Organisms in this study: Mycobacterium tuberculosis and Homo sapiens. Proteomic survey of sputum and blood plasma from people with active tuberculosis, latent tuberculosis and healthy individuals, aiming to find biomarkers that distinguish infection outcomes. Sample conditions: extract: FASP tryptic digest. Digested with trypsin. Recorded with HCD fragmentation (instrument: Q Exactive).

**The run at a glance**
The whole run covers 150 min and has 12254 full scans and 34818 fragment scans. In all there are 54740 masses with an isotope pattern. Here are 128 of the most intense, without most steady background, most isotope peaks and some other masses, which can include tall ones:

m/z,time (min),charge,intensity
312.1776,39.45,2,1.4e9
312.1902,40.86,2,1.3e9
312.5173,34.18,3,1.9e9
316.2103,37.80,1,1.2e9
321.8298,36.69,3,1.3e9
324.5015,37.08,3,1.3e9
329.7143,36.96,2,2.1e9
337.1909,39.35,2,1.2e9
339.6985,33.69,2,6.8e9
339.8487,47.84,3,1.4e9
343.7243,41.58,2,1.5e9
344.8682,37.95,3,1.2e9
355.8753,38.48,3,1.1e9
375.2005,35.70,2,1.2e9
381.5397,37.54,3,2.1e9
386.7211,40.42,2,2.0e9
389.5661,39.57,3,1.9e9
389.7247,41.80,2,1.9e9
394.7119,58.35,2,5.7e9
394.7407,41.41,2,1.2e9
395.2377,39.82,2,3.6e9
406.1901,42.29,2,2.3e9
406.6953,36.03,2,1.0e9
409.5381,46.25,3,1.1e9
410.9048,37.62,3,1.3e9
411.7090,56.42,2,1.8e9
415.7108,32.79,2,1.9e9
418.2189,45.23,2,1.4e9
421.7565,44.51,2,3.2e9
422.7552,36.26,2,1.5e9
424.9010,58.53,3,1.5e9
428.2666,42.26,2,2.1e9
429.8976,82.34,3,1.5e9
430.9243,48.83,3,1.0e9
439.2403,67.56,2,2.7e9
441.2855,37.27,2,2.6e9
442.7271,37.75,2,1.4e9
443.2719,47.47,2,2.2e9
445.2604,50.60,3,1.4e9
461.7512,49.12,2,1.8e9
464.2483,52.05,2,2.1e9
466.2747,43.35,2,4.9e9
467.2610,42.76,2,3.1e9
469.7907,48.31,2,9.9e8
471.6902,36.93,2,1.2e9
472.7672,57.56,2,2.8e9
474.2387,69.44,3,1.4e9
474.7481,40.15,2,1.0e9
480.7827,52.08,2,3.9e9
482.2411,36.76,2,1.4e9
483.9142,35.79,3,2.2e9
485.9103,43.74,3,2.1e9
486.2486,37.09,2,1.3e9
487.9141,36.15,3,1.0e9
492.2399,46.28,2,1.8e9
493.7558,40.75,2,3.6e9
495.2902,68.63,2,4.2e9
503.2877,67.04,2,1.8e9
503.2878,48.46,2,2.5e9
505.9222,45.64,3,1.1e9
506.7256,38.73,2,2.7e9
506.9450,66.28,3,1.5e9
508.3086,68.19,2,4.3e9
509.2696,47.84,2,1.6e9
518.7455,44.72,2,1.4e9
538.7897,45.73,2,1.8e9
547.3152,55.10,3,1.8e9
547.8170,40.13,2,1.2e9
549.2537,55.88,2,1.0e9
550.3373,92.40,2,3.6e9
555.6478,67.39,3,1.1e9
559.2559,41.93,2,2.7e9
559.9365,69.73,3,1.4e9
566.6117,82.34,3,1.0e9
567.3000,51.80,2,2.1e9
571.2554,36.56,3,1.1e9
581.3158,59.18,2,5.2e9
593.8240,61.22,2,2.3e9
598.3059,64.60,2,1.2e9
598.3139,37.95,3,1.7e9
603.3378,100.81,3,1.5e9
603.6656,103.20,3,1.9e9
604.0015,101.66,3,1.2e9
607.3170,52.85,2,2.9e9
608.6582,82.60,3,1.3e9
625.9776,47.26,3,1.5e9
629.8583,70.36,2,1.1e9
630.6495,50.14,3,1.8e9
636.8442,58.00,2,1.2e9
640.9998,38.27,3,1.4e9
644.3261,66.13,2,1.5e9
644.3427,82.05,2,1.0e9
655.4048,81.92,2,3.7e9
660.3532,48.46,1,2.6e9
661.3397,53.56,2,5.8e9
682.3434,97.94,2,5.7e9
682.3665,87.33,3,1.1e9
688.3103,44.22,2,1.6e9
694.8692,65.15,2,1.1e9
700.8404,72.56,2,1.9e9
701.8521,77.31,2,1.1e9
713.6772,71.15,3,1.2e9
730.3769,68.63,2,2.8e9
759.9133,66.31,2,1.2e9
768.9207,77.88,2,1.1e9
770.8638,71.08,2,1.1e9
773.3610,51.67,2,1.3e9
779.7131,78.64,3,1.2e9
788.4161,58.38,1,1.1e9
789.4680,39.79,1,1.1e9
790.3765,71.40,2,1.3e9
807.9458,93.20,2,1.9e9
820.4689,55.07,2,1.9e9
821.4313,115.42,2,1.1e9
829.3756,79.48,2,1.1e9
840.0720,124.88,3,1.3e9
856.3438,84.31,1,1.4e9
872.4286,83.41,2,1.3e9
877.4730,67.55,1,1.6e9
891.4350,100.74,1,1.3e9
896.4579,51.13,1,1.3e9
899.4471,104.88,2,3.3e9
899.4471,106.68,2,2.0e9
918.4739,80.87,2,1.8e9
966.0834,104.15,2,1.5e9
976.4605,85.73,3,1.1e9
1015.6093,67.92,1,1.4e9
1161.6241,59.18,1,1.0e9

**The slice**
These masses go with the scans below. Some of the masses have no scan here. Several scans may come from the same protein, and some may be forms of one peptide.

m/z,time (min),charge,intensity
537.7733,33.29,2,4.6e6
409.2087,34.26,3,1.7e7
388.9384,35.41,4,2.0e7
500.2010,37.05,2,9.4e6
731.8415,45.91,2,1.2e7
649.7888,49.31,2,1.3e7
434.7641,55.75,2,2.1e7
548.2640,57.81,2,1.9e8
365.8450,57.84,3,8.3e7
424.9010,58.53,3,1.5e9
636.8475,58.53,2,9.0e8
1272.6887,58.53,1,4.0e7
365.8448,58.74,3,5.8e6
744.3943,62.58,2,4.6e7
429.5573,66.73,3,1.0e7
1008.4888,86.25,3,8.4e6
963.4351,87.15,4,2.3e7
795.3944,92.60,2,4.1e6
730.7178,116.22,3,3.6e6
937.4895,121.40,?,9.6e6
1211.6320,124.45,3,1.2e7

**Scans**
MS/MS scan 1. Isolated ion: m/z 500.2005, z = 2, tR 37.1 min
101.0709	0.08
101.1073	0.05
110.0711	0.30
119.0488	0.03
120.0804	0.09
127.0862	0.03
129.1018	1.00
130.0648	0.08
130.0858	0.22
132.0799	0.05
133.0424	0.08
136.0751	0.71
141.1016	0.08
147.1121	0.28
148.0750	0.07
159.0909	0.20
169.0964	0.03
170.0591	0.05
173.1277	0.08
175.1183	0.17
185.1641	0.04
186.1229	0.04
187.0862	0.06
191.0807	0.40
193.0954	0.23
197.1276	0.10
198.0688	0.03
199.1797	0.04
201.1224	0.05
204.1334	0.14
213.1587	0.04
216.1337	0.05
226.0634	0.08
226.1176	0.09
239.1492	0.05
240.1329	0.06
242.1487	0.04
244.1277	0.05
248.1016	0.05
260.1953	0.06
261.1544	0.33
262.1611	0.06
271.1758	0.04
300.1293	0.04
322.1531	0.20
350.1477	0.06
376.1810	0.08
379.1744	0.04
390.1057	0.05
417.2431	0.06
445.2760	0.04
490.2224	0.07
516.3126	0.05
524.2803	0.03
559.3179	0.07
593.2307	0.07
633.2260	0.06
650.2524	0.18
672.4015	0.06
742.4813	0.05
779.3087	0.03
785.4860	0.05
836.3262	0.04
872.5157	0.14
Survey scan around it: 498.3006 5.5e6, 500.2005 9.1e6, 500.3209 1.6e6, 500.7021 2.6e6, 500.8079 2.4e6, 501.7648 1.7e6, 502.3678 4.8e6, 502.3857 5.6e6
Plausible peptides:
  YWC[Carbamidomethyl]ND[Carbamidomethyl]GK (0.75)
  anything else (0.25)
From: Lysozyme C (LYZ, P61626), if the peptide is right
Fragment assignments: 147.1121 (y1) | 204.1334 (y2) | 376.1810 (y3) | 490.2224 (y4) | 650.2524 (y5) | 836.3262 (y6) | 350.1477 (b2) | 129.1018 (y1-H2O) | 130.0858 (y1-NH3) | 186.1229 (y2-H2O) | 633.2260 (y5-NH3) | 322.1531 (a2) | 101.1073 (imm(K)) | 133.0424 (imm(C(cam))) | 136.0751 (imm(Y)) | 159.0909 (imm(W))

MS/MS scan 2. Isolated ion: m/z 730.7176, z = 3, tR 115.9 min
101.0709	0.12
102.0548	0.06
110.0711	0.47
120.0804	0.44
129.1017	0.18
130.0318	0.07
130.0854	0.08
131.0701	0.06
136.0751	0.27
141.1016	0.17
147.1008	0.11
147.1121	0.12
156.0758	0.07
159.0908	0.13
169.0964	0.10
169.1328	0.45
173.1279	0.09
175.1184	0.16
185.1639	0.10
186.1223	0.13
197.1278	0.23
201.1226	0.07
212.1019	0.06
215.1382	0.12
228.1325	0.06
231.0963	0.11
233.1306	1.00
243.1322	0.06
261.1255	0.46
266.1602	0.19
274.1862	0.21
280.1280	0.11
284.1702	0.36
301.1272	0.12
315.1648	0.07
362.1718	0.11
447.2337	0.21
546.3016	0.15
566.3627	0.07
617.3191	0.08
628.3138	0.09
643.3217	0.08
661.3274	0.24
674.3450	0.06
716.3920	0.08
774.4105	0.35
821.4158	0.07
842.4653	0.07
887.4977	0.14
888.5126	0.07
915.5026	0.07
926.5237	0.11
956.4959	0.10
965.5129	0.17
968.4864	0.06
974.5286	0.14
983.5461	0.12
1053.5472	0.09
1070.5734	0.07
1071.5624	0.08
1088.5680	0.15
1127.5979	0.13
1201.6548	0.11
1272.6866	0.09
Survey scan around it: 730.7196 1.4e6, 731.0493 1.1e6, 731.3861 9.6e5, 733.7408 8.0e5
Plausible peptides:
  M[Oxidation]LTE[Carbamidomethyl]LEKALNSIIDVYHK (0.25)
  M[Oxidation]LTELEK[Carbamidomethyl]ALNSIIDVYHK (0.25)
  M[Oxidation]LTELE[Carbamidomethyl]KALNSIIDVYHK (0.20)
  anything else (0.30)
Too few site-determining ions to place the modification firmly.
From: Protein S100-A8 (S100A8, P05109), if the peptide is right
Fragment assignments under the best match: 147.1121 (y1) | 284.1702 (y2) | 447.2337 (y3) | 546.3016 (y4) | 774.4105 (y6) | 887.4977 (y7) | 974.5286 (y8) | 1088.5680 (y9) | 1201.6548 (y10) | 1272.6866 (y11) | 965.5129 (y16(2+)) | 261.1255 (b2) | 362.1718 (b3) | 129.1017 (y1-H2O) | 130.0854 (y1-NH3) | 266.1602 (y2-H2O) | 197.1278 (b2-CH4SO) | 233.1306 (a2) | 173.1279 (int SI-CO) | 201.1226 (int SI) | 215.1382 (int LT) | 228.1325 (int LN) | 243.1322 (int LE) | 301.1272 (int YH) | 315.1648 (int LNS) | 102.0548 (imm(E)) | 110.0711 (imm(H)) | 136.0751 (imm(Y))

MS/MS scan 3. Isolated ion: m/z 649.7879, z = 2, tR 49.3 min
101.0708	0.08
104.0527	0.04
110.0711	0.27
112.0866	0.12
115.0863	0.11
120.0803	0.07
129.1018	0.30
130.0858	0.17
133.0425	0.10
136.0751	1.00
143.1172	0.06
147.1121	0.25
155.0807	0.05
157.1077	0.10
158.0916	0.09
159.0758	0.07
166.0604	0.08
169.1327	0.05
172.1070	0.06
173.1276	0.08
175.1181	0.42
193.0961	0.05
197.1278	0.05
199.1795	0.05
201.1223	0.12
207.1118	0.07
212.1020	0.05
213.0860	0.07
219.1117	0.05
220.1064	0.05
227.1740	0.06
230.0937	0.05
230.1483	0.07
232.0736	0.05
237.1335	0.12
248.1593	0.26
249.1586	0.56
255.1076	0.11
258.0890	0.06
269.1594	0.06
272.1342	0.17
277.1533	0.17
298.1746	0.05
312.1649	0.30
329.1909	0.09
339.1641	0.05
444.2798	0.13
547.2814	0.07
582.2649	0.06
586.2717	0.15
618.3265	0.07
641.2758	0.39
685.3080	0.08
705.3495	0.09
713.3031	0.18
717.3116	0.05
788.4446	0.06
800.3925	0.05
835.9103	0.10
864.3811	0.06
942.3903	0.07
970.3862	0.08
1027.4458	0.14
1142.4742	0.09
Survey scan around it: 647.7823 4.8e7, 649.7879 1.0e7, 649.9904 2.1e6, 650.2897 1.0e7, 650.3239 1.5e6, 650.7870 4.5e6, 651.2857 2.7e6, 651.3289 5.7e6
Plausible peptides:
  RDYFMPC[Carbamidomethyl]PGR (0.99)
From: Hemopexin (HPX, P02790)
Fragment assignments: 175.1181 (y1) | 329.1909 (y3) | 586.2717 (y5) | 717.3116 (y6) | 864.3811 (y7) | 1027.4458 (y8) | 1142.4742 (y9) | 272.1342 (b2) | 582.2649 (b4) | 713.3031 (b5) | 970.3862 (b7) | 157.1077 (y1-H2O) | 158.0916 (y1-NH3) | 312.1649 (y3-NH3) | 255.1076 (b2-NH3) | 685.3080 (a5) | 942.3903 (a7) | 641.2758 (parent-NH3(2+)) | 155.0807 (int PG) | 230.0937 (int PC[Carbamidomethyl]-CO) | 258.0890 (int PC[Carbamidomethyl]) | 104.0527 (imm(M)) | 112.0866 (imm(R-NH3)) | 120.0803 (imm(F)) | 133.0425 (imm(C(cam))) | 136.0751 (imm(Y))

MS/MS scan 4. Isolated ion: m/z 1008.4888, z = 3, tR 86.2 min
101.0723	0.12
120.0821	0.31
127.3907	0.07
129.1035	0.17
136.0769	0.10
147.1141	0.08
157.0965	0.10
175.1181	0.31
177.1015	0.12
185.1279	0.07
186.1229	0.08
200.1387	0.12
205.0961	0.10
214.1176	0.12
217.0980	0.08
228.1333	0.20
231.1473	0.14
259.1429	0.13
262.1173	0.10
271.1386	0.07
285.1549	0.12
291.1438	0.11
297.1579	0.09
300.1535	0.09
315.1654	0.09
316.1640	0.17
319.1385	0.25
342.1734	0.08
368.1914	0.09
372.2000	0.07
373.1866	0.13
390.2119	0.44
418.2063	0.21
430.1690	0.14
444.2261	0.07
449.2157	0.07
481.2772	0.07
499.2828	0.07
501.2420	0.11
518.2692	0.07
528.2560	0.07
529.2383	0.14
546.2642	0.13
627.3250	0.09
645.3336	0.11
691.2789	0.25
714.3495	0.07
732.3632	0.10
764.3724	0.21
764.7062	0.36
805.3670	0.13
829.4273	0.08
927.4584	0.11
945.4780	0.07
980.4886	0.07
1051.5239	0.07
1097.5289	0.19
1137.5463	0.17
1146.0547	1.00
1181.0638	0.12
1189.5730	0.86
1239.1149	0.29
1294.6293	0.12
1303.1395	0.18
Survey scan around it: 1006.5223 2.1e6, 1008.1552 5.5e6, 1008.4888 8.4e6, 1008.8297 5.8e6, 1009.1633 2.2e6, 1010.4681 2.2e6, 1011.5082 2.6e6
Plausible peptides:
  GVFNQVMEPKVVTDTDETELARQMER with an M+1 precursor (0.45)
  GVFNVQMEPKVVTDTDETELARQMER with an M+1 precursor (0.15)
  anything else (0.40)
The peaks leave doubt about the order of one residue pair.
Fragment assignments under the best match: 175.1181 (y1) | 1189.5730 (y20(2+)) | 1303.1395 (y22(2+)) | 157.0965 (b2) | 418.2063 (b4) | 546.2642 (b5) | 645.3336 (b6) | 1294.6293 (b23(2+)) | 528.2560 (b5-H2O) | 529.2383 (b5-NH3) | 627.3250 (b6-H2O) | 764.3724 (b14-NH3(2+)) | 129.1035 (a2) | 390.2119 (a4) | 518.2692 (a5) | 342.1734 (int NQV) | 120.0821 (imm(F))

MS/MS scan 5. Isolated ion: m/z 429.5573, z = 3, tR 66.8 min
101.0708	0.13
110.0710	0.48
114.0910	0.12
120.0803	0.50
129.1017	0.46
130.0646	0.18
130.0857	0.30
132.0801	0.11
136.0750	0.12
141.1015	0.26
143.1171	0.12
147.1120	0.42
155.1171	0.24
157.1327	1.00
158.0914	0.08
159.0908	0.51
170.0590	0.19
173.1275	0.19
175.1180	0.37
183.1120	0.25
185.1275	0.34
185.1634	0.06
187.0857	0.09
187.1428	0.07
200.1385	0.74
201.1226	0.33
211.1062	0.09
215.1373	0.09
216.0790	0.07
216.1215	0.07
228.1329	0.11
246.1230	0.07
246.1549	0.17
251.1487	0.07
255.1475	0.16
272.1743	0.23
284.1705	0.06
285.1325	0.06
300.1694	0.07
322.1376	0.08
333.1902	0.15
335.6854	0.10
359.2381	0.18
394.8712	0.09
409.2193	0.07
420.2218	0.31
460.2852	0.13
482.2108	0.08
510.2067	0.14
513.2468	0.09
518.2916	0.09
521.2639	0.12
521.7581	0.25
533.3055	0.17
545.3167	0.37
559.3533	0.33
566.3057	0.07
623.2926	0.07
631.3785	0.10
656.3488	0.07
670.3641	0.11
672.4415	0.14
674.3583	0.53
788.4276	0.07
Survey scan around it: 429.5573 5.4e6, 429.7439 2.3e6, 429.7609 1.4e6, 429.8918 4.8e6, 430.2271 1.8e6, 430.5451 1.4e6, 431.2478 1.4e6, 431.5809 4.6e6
Plausible peptides:
  NIQNFHISWK (0.99)
From: Alpha-actinin-1 (ACTN1, P12814)
Fragment assignments: 147.1120 (y1) | 333.1902 (y2) | 420.2218 (y3) | 533.3055 (y4) | 670.3641 (y5) | 335.6854 (y5(2+)) | 409.2193 (y6(2+)) | 228.1329 (b2) | 129.1017 (y1-H2O) | 130.0857 (y1-NH3) | 521.2639 (y8-H2O(2+)) | 521.7581 (y8-NH3(2+)) | 211.1062 (b2-NH3) | 200.1385 (a2) | 101.0708 (imm(Q)) | 110.0710 (imm(H)) | 120.0803 (imm(F)) | 159.0908 (imm(W))

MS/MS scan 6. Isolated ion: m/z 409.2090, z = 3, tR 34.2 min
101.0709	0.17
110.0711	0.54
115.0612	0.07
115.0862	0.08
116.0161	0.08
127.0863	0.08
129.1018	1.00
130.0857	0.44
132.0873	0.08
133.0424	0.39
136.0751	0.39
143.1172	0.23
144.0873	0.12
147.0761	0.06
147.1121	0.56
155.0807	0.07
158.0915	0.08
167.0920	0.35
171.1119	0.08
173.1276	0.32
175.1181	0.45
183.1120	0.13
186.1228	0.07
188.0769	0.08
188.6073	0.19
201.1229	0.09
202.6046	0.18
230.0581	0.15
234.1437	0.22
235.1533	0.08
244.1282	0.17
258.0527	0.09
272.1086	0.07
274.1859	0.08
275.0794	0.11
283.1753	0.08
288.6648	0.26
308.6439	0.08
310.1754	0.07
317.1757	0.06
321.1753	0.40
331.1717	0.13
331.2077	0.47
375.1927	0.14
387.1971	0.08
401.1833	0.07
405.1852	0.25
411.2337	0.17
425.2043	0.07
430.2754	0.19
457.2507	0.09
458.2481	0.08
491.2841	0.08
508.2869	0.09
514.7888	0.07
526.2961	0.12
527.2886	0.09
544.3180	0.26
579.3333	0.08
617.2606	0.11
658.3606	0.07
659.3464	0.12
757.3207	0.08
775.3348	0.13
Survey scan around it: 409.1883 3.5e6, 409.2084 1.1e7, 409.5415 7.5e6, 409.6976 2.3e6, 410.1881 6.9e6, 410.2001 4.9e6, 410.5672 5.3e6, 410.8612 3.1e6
Plausible peptides: not identified

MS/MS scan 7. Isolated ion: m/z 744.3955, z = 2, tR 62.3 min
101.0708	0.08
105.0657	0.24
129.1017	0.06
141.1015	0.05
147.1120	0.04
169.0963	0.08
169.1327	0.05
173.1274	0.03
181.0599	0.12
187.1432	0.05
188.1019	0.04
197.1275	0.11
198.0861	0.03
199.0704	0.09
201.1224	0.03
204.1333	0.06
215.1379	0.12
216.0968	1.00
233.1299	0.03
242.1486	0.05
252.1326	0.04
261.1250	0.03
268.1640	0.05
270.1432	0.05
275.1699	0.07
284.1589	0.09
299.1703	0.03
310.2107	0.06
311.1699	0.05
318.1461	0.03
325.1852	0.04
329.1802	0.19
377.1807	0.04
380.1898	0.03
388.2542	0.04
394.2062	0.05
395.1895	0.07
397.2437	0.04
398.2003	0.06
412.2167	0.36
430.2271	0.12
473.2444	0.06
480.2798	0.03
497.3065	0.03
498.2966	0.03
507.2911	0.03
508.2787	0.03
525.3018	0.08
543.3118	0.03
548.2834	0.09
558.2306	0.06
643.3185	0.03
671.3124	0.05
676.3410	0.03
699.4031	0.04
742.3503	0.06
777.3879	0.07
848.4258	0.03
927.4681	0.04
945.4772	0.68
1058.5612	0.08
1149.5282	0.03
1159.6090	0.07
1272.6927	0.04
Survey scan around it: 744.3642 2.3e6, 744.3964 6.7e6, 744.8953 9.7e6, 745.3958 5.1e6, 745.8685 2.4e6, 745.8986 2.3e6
Plausible peptides:
  SQLTLPATQC[Carbamidomethyl]LAGK (0.99)
From: Immunoglobulin heavy constant alpha 1 (IGHA1, P01876)
Fragment assignments: 147.1120 (y1) | 204.1333 (y2) | 275.1699 (y3) | 388.2542 (y4) | 548.2834 (y5) | 676.3410 (y6) | 777.3879 (y7) | 848.4258 (y8) | 945.4772 (y9) | 473.2444 (y9(2+)) | 1058.5612 (y10) | 1159.6090 (y11) | 1272.6927 (y12) | 216.0968 (b2) | 329.1802 (b3) | 430.2271 (b4) | 543.3118 (b5) | 129.1017 (y1-H2O) | 380.1898 (y7-H2O(2+)) | 927.4681 (y9-H2O) | 198.0861 (b2-H2O) | 199.0704 (b2-NH3) | 311.1699 (b3-H2O) | 412.2167 (b4-H2O) | 525.3018 (b5-H2O) | 188.1019 (a2) | 141.1015 (int PA-CO) | 169.0963 (int PA) | 187.1432 (int LT-CO) | 197.1275 (int LT-H2O) | 215.1379 (int LT) | 242.1486 (int QL) | 252.1326 (int PAT-H2O) | 270.1432 (int PAT) | 398.2003 (int PATQ) | 558.2306 (int PATQC[Carbamidomethyl]) | 671.3124 (int PATQC[Carbamidomethyl]L) | 101.0708 (imm(Q))

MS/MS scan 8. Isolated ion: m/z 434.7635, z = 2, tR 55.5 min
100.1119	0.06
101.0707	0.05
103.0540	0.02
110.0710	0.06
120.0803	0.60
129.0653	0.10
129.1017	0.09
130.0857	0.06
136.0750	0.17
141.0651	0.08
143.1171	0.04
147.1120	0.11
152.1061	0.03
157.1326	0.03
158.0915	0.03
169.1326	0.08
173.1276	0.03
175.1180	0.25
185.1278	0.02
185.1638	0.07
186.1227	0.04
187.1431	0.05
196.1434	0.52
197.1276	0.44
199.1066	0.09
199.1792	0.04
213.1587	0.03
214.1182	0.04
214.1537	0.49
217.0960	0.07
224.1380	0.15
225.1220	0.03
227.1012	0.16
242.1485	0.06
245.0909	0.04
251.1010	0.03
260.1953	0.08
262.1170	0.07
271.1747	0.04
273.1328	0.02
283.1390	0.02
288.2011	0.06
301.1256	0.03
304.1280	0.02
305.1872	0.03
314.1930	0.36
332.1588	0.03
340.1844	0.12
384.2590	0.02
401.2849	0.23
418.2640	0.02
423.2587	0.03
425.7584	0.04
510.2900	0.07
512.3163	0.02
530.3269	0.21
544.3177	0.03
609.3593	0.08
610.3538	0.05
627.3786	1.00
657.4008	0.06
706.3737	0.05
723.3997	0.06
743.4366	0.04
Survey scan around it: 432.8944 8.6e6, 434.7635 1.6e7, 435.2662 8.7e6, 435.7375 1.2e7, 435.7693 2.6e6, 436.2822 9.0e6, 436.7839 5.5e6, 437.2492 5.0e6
Plausible peptides:
  QLPELIR (0.98)
From: Thymidine phosphorylase (TYMP, P19971) (or a close relative)
Fragment assignments: 175.1180 (y1) | 288.2011 (y2) | 401.2849 (y3) | 530.3269 (y4) | 627.3786 (y5) | 314.1930 (y5(2+)) | 242.1485 (b2) | 158.0915 (y1-NH3) | 271.1747 (y2-NH3) | 384.2590 (y3-NH3) | 512.3163 (y4-H2O) | 610.3538 (y5-NH3) | 305.1872 (y5-H2O(2+)) | 224.1380 (b2-H2O) | 225.1220 (b2-NH3) | 101.0707 (a1) | 214.1537 (a2) | 425.7584 (parent-H2O(2+)) | 199.1066 (int PE-CO) | 227.1012 (int PE) | 340.1844 (int LPE)
Another precursor seems to contribute: FNVSYLK/2 at m/z 435.74, with 147.1120 (y1) | 260.1953 (y2) | 262.1170 (b2) | 423.2587 (y3) | 510.2900 (y4) | 609.3593 (y5) | 723.3997 (y6)

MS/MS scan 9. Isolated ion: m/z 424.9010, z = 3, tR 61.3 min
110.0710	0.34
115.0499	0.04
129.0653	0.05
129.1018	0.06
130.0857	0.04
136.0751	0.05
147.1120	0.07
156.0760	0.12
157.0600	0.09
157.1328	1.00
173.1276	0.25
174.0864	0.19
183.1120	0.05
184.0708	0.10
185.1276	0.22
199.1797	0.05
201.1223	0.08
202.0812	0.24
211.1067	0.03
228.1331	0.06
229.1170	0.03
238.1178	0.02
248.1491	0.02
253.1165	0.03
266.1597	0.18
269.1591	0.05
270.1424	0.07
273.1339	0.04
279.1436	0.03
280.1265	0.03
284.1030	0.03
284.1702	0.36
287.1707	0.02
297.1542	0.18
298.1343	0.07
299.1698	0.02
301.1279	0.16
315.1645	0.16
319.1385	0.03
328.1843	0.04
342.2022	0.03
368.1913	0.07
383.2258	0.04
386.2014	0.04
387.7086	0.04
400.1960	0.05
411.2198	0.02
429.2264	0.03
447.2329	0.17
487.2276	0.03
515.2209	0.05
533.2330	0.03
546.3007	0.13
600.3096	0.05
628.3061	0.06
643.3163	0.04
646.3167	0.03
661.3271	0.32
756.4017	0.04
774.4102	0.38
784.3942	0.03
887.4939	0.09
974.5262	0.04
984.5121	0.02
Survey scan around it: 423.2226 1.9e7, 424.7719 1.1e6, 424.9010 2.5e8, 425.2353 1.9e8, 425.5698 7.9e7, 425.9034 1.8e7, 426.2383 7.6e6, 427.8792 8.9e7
Plausible peptides:
  ALNSIIDVYHK (0.99)
From: Protein S100-A8 (S100A8, P05109)
Fragment assignments: 147.1120 (y1) | 284.1702 (y2) | 447.2329 (y3) | 546.3007 (y4) | 661.3271 (y5) | 774.4102 (y6) | 387.7086 (y6(2+)) | 887.4939 (y7) | 974.5262 (y8) | 185.1276 (b2) | 299.1698 (b3) | 386.2014 (b4) | 129.1018 (y1-H2O) | 130.0857 (y1-NH3) | 266.1597 (y2-H2O) | 643.3163 (y5-H2O) | 756.4017 (y6-H2O) | 368.1913 (b4-H2O) | 157.1328 (a2) | 173.1276 (int SI-CO) | 174.0864 (int NS-CO) | 183.1120 (int SI-H2O) | 184.0708 (int NS-H2O) | 201.1223 (int SI) | 202.0812 (int NS) | 228.1331 (int LN) | 229.1170 (int ID) | 273.1339 (int YH-CO) | 297.1542 (int LNS-H2O) | 301.1279 (int YH) | 315.1645 (int LNS) | 328.1843 (int IDV) | 342.2022 (int IID) | 400.1960 (int VYH) | 515.2209 (int DVYH) | 110.0710 (imm(H)) | 136.0751 (imm(Y))

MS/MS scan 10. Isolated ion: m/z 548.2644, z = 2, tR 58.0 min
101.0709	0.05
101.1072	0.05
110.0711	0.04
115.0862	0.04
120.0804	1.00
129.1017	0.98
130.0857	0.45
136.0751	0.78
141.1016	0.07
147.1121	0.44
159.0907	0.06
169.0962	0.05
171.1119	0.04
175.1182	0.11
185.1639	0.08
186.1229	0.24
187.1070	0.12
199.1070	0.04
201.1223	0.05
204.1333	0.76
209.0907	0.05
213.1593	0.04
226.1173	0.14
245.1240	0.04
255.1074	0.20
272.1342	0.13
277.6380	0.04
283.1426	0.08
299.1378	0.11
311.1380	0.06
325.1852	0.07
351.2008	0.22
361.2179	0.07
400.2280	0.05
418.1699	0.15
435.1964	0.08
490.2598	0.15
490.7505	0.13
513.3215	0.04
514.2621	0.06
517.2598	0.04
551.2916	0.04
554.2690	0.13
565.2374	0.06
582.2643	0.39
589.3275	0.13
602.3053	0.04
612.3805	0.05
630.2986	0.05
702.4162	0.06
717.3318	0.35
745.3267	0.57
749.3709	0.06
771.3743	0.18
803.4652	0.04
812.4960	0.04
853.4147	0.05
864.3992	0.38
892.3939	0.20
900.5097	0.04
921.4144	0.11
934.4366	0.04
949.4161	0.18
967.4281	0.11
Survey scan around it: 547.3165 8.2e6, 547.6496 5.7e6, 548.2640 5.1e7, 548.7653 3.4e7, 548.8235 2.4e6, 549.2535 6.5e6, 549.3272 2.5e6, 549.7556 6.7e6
Plausible peptides:
  DRYFYFGK (0.99)
From: Pancreatic adenocarcinoma up-regulated factor (ZG16B, Q96DA0)
Fragment assignments: 147.1121 (y1) | 204.1333 (y2) | 351.2008 (y3) | 514.2621 (y4) | 490.7505 (y7(2+)) | 272.1342 (b2) | 435.1964 (b3) | 582.2643 (b4) | 745.3267 (b5) | 892.3939 (b6) | 949.4161 (b7) | 129.1017 (y1-H2O) | 130.0857 (y1-NH3) | 186.1229 (y2-H2O) | 187.1070 (y2-NH3) | 255.1074 (b2-NH3) | 418.1699 (b3-NH3) | 565.2374 (b4-NH3) | 554.2690 (a4) | 717.3318 (a5) | 864.3992 (a6) | 921.4144 (a7) | 283.1426 (int YF-CO) | 311.1380 (int YF) | 630.2986 (int RYFY) | 101.1072 (imm(K)) | 120.0804 (imm(F)) | 136.0751 (imm(Y))
Another precursor seems to contribute: KVPQVSTPTLVEVSR/3 at m/z 547.31, with 175.1182 (y1) | 361.2179 (y3) | 490.2598 (y4) | 589.3275 (y5) | 900.5097 (y8)

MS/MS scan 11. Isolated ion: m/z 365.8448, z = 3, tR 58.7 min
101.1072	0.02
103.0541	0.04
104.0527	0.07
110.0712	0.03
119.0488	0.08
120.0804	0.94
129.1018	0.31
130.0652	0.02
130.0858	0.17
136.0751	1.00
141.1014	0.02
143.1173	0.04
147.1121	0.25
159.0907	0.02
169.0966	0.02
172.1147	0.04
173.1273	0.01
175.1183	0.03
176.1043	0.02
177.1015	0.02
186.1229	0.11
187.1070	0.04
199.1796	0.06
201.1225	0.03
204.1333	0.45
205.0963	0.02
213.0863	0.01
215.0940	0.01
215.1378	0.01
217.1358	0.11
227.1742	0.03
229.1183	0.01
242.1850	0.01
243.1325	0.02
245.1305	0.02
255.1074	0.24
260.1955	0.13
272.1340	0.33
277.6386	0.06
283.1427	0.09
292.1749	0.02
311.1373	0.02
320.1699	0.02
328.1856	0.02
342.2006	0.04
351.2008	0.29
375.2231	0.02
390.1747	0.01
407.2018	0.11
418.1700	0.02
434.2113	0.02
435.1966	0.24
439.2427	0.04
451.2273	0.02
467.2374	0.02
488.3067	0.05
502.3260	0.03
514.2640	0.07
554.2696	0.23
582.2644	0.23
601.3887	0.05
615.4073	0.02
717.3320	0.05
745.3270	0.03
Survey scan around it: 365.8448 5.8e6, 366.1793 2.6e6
The same neutral mass as scan 10, at another charge. The peaks in common include scan 10's b2, b3, b4, b5, y1, y2, y3 and y4.
Plausible peptides:
  DRYFYFGK (0.99)
From: Pancreatic adenocarcinoma up-regulated factor (ZG16B, Q96DA0)
Fragment assignments: 147.1121 (y1) | 204.1333 (y2) | 351.2008 (y3) | 176.1043 (y3(2+)) | 514.2640 (y4) | 272.1340 (b2) | 435.1966 (b3) | 582.2644 (b4) | 745.3270 (b5) | 129.1018 (y1-H2O) | 130.0858 (y1-NH3) | 186.1229 (y2-H2O) | 187.1070 (y2-NH3) | 255.1074 (b2-NH3) | 418.1700 (b3-NH3) | 407.2018 (a3) | 554.2696 (a4) | 717.3320 (a5) | 177.1015 (int FG-CO) | 205.0963 (int FG) | 283.1427 (int YF-CO) | 292.1749 (int RY-CO) | 311.1373 (int YF) | 320.1699 (int RY) | 467.2374 (int RYF) | 101.1072 (imm(K)) | 120.0804 (imm(F)) | 136.0751 (imm(Y))

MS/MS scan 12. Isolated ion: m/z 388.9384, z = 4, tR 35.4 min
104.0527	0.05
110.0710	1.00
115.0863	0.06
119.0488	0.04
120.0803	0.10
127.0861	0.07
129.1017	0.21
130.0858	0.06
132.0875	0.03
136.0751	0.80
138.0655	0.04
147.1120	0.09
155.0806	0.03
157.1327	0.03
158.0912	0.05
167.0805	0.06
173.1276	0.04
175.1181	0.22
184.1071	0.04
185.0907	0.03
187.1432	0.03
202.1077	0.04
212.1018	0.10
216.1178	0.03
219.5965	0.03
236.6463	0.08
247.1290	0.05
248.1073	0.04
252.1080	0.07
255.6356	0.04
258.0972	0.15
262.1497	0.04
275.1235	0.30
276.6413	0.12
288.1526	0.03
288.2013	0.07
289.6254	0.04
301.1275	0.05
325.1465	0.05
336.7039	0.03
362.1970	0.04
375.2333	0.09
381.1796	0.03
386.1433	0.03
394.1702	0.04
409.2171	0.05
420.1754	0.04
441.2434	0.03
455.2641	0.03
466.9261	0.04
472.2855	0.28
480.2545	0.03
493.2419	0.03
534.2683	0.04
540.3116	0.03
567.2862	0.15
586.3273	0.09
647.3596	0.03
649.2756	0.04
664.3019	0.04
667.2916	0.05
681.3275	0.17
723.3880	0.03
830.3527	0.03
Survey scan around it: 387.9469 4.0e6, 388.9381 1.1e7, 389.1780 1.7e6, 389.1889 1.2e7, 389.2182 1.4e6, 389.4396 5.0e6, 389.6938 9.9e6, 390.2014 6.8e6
Plausible peptides: unassigned

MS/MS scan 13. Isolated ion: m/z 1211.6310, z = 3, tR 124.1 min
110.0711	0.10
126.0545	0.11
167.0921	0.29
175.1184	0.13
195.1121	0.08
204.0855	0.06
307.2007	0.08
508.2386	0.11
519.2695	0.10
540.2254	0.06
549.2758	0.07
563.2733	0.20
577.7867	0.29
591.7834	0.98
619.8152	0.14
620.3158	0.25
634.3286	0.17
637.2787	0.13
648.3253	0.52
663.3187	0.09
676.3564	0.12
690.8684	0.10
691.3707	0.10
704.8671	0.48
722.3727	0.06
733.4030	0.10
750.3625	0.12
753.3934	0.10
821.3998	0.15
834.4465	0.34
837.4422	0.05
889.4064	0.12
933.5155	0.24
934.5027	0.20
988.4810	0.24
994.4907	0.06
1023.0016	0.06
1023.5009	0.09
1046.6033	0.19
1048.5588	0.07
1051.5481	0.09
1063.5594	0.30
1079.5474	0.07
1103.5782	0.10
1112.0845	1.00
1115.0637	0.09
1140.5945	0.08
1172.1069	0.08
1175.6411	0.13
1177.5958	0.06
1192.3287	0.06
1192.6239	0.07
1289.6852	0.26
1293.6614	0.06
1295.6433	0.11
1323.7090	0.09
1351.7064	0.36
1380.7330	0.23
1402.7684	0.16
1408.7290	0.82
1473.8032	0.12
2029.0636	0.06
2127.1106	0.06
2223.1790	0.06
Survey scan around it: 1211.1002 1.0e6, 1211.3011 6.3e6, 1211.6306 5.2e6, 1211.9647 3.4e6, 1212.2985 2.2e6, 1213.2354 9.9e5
Plausible peptides:
  C[Carbamidomethyl]IPPPNVTGSLHIGHALTVAIQDALVRWHRM[Oxidation]R with an M+1 precursor (0.15)
  LSTSTN[Deamidated]GVAFM[Oxidation]GILDGRPGNPLQNLQHVNLKAPR (0.15)
  LSTSTNGVAFM[Oxidation]GILDGRPGNPLQN[Deamidated]LQHVNLKAPR (0.10)
  LSTSTNGVAFM[Oxidation]GILDGRPGNPLQNLQHVN[Deamidated]LKAPR (0.10)
  anything else (0.50)
Fragment assignments under the best match: 175.1184 (y1) | 834.4465 (y13(2+)) | 934.5027 (y15(2+)) | 722.3727 (b14(2+)) | 110.0711 (imm(H))

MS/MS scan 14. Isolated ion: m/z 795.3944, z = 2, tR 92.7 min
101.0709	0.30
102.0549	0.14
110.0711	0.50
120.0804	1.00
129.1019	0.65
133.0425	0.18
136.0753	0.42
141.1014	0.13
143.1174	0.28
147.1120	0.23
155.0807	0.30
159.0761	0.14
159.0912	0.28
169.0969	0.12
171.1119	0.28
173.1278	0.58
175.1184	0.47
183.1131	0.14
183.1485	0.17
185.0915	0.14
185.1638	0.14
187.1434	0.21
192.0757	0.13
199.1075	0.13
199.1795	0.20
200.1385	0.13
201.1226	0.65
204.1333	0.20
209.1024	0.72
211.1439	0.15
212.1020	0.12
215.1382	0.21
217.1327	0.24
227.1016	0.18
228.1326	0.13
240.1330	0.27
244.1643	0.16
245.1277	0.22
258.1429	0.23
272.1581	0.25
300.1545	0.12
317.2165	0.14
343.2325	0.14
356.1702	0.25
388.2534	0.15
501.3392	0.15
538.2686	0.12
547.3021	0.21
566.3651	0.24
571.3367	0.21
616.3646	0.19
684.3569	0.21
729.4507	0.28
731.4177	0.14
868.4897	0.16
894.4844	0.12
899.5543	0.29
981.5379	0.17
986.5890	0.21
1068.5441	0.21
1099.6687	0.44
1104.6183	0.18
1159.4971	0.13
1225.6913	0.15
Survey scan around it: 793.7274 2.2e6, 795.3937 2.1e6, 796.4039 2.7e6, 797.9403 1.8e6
Plausible peptides: unknown

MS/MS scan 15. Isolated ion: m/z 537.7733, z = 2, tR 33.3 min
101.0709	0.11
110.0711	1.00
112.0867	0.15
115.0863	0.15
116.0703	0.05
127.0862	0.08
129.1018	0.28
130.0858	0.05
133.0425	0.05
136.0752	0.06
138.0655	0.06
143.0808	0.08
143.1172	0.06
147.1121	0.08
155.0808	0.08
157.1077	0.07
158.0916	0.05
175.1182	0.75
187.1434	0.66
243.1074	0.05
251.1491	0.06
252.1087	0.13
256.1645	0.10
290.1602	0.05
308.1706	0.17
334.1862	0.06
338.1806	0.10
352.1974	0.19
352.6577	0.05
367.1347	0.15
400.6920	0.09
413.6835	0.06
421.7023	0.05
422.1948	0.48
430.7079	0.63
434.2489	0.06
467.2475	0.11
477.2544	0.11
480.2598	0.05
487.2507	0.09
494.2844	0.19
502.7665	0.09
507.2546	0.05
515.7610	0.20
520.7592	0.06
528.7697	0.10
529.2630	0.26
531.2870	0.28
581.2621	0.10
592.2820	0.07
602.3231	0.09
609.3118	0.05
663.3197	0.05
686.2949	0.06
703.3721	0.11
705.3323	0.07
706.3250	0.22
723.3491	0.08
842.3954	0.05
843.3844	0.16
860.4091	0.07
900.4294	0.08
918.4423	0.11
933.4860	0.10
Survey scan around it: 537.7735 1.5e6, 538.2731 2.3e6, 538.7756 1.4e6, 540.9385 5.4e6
Plausible peptides:
  TIHNDYRR (0.99)
From: Carbonic anhydrase 6 (CA6, P23280)
Fragment assignments: 175.1182 (y1) | 494.2844 (y3) | 609.3118 (y4) | 723.3491 (y5) | 860.4091 (y6) | 430.7079 (y6(2+)) | 487.2507 (y7(2+)) | 352.1974 (b3) | 581.2621 (b5) | 900.4294 (b7) | 157.1077 (y1-H2O) | 158.0916 (y1-NH3) | 477.2544 (y3-NH3) | 592.2820 (y4-NH3) | 706.3250 (y5-NH3) | 842.3954 (y6-H2O) | 843.3844 (y6-NH3) | 421.7023 (y6-H2O(2+)) | 422.1948 (y6-NH3(2+)) | 334.1862 (b3-H2O) | 187.1434 (a2) | 528.7697 (parent-H2O(2+)) | 529.2630 (parent-NH3(2+)) | 251.1491 (int IH) | 252.1087 (int HN) | 367.1347 (int HND) | 110.0711 (imm(H)) | 112.0867 (imm(R-NH3)) | 136.0752 (imm(Y))

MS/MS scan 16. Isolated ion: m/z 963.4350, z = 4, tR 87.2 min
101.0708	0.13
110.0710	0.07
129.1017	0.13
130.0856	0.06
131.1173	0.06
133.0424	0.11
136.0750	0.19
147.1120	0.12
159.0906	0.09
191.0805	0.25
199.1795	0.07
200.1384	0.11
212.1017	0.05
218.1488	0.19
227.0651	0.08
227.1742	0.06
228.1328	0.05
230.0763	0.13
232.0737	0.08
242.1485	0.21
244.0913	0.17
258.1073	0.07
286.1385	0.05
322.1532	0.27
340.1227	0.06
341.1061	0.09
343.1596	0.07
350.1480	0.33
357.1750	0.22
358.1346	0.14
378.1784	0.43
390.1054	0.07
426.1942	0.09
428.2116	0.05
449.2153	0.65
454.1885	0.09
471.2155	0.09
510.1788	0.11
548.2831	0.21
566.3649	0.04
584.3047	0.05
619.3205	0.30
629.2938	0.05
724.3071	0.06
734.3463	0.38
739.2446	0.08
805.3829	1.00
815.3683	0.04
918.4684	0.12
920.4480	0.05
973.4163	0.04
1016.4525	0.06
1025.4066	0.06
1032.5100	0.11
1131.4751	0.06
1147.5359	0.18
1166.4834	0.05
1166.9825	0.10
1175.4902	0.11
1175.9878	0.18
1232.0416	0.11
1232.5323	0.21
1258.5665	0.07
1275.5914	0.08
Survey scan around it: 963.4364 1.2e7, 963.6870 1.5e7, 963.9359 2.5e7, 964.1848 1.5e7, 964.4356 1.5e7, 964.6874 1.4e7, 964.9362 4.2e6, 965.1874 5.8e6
Plausible peptides:
  YWC[Carbamidomethyl]NDGKTPGAVNAC[Carbamidomethyl]HLSC[Carbamidomethyl]SALLQDNIADAVAC[Carbamidomethyl]AK (0.99)
From: Lysozyme C (LYZ, P61626)
Fragment assignments: 147.1120 (y1) | 218.1488 (y2) | 378.1784 (y3) | 449.2153 (y4) | 548.2831 (y5) | 619.3205 (y6) | 734.3463 (y7) | 805.3829 (y8) | 918.4684 (y9) | 1032.5100 (y10) | 1147.5359 (y11) | 1275.5914 (y12) | 350.1480 (b2) | 510.1788 (b3) | 739.2446 (b5) | 1025.4066 (b8) | 1175.4902 (b21(2+)) | 129.1017 (y1-H2O) | 130.0856 (y1-NH3) | 200.1384 (y2-H2O) | 1258.5665 (y12-NH3) | 629.2938 (y12-H2O(2+)) | 1166.4834 (b21-H2O(2+)) | 1166.9825 (b21-NH3(2+)) | 322.1532 (a2) | 199.1795 (int LL-CO) | 227.1742 (int LL) | 228.1328 (int NI) | 230.0763 (int ND) | 232.0737 (int AC[Carbamidomethyl]) | 242.1485 (int LQ) | 244.0913 (int QD) | 258.1073 (int ADA) | 286.1385 (int DAV) | 343.1596 (int DNI) | 357.1750 (int LQD) | 358.1346 (int QDN) | 390.1054 (int C[Carbamidomethyl]ND) | 471.2155 (int LQDN) | 101.0708 (imm(Q)) | 110.0710 (imm(H)) | 133.0424 (imm(C(cam))) | 136.0750 (imm(Y)) | 159.0906 (imm(W)) | 1175.9878 (b21(2+) isotope)

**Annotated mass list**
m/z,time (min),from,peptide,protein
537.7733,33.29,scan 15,TIHNDYRR,CA6
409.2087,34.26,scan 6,no label,-
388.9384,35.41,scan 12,no label,-
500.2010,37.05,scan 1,YWC[Carbamidomethyl]ND[Carbamidomethyl]GK (uncertain),"LYZ, if the peptide is right"
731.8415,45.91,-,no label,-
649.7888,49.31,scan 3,RDYFMPC[Carbamidomethyl]PGR,HPX
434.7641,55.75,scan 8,QLPELIR,TYMP (or a close relative)
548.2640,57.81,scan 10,DRYFYFGK,ZG16B
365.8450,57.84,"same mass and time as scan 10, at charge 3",DRYFYFGK,ZG16B
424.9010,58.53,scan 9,ALNSIIDVYHK,S100A8
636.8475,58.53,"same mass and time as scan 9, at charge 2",ALNSIIDVYHK,S100A8
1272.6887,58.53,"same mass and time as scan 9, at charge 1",ALNSIIDVYHK,S100A8
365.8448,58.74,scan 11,DRYFYFGK,ZG16B
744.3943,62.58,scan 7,SQLTLPATQC[Carbamidomethyl]LAGK,IGHA1
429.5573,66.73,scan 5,NIQNFHISWK,ACTN1
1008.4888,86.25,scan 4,GVFNQVMEPKVVTDTDETELARQMER with an M+1 precursor (only a guess),-
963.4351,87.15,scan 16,YWC[Carbamidomethyl]NDGKTPGAVNAC[Carbamidomethyl]HLSC[Carbamidomethyl]SALLQDNIADAVAC[Carbamidomethyl]AK,LYZ
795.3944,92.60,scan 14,no label,-
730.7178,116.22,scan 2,M[Oxidation]LTE[Carbamidomethyl]LEKALNSIIDVYHK (only a guess),"S100A8, if the peptide is right"
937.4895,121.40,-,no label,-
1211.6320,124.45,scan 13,C[Carbamidomethyl]IPPPNVTGSLHIGHALTVAIQDALVRWHRM[Oxidation]R with an M+1 precursor (only a guess),-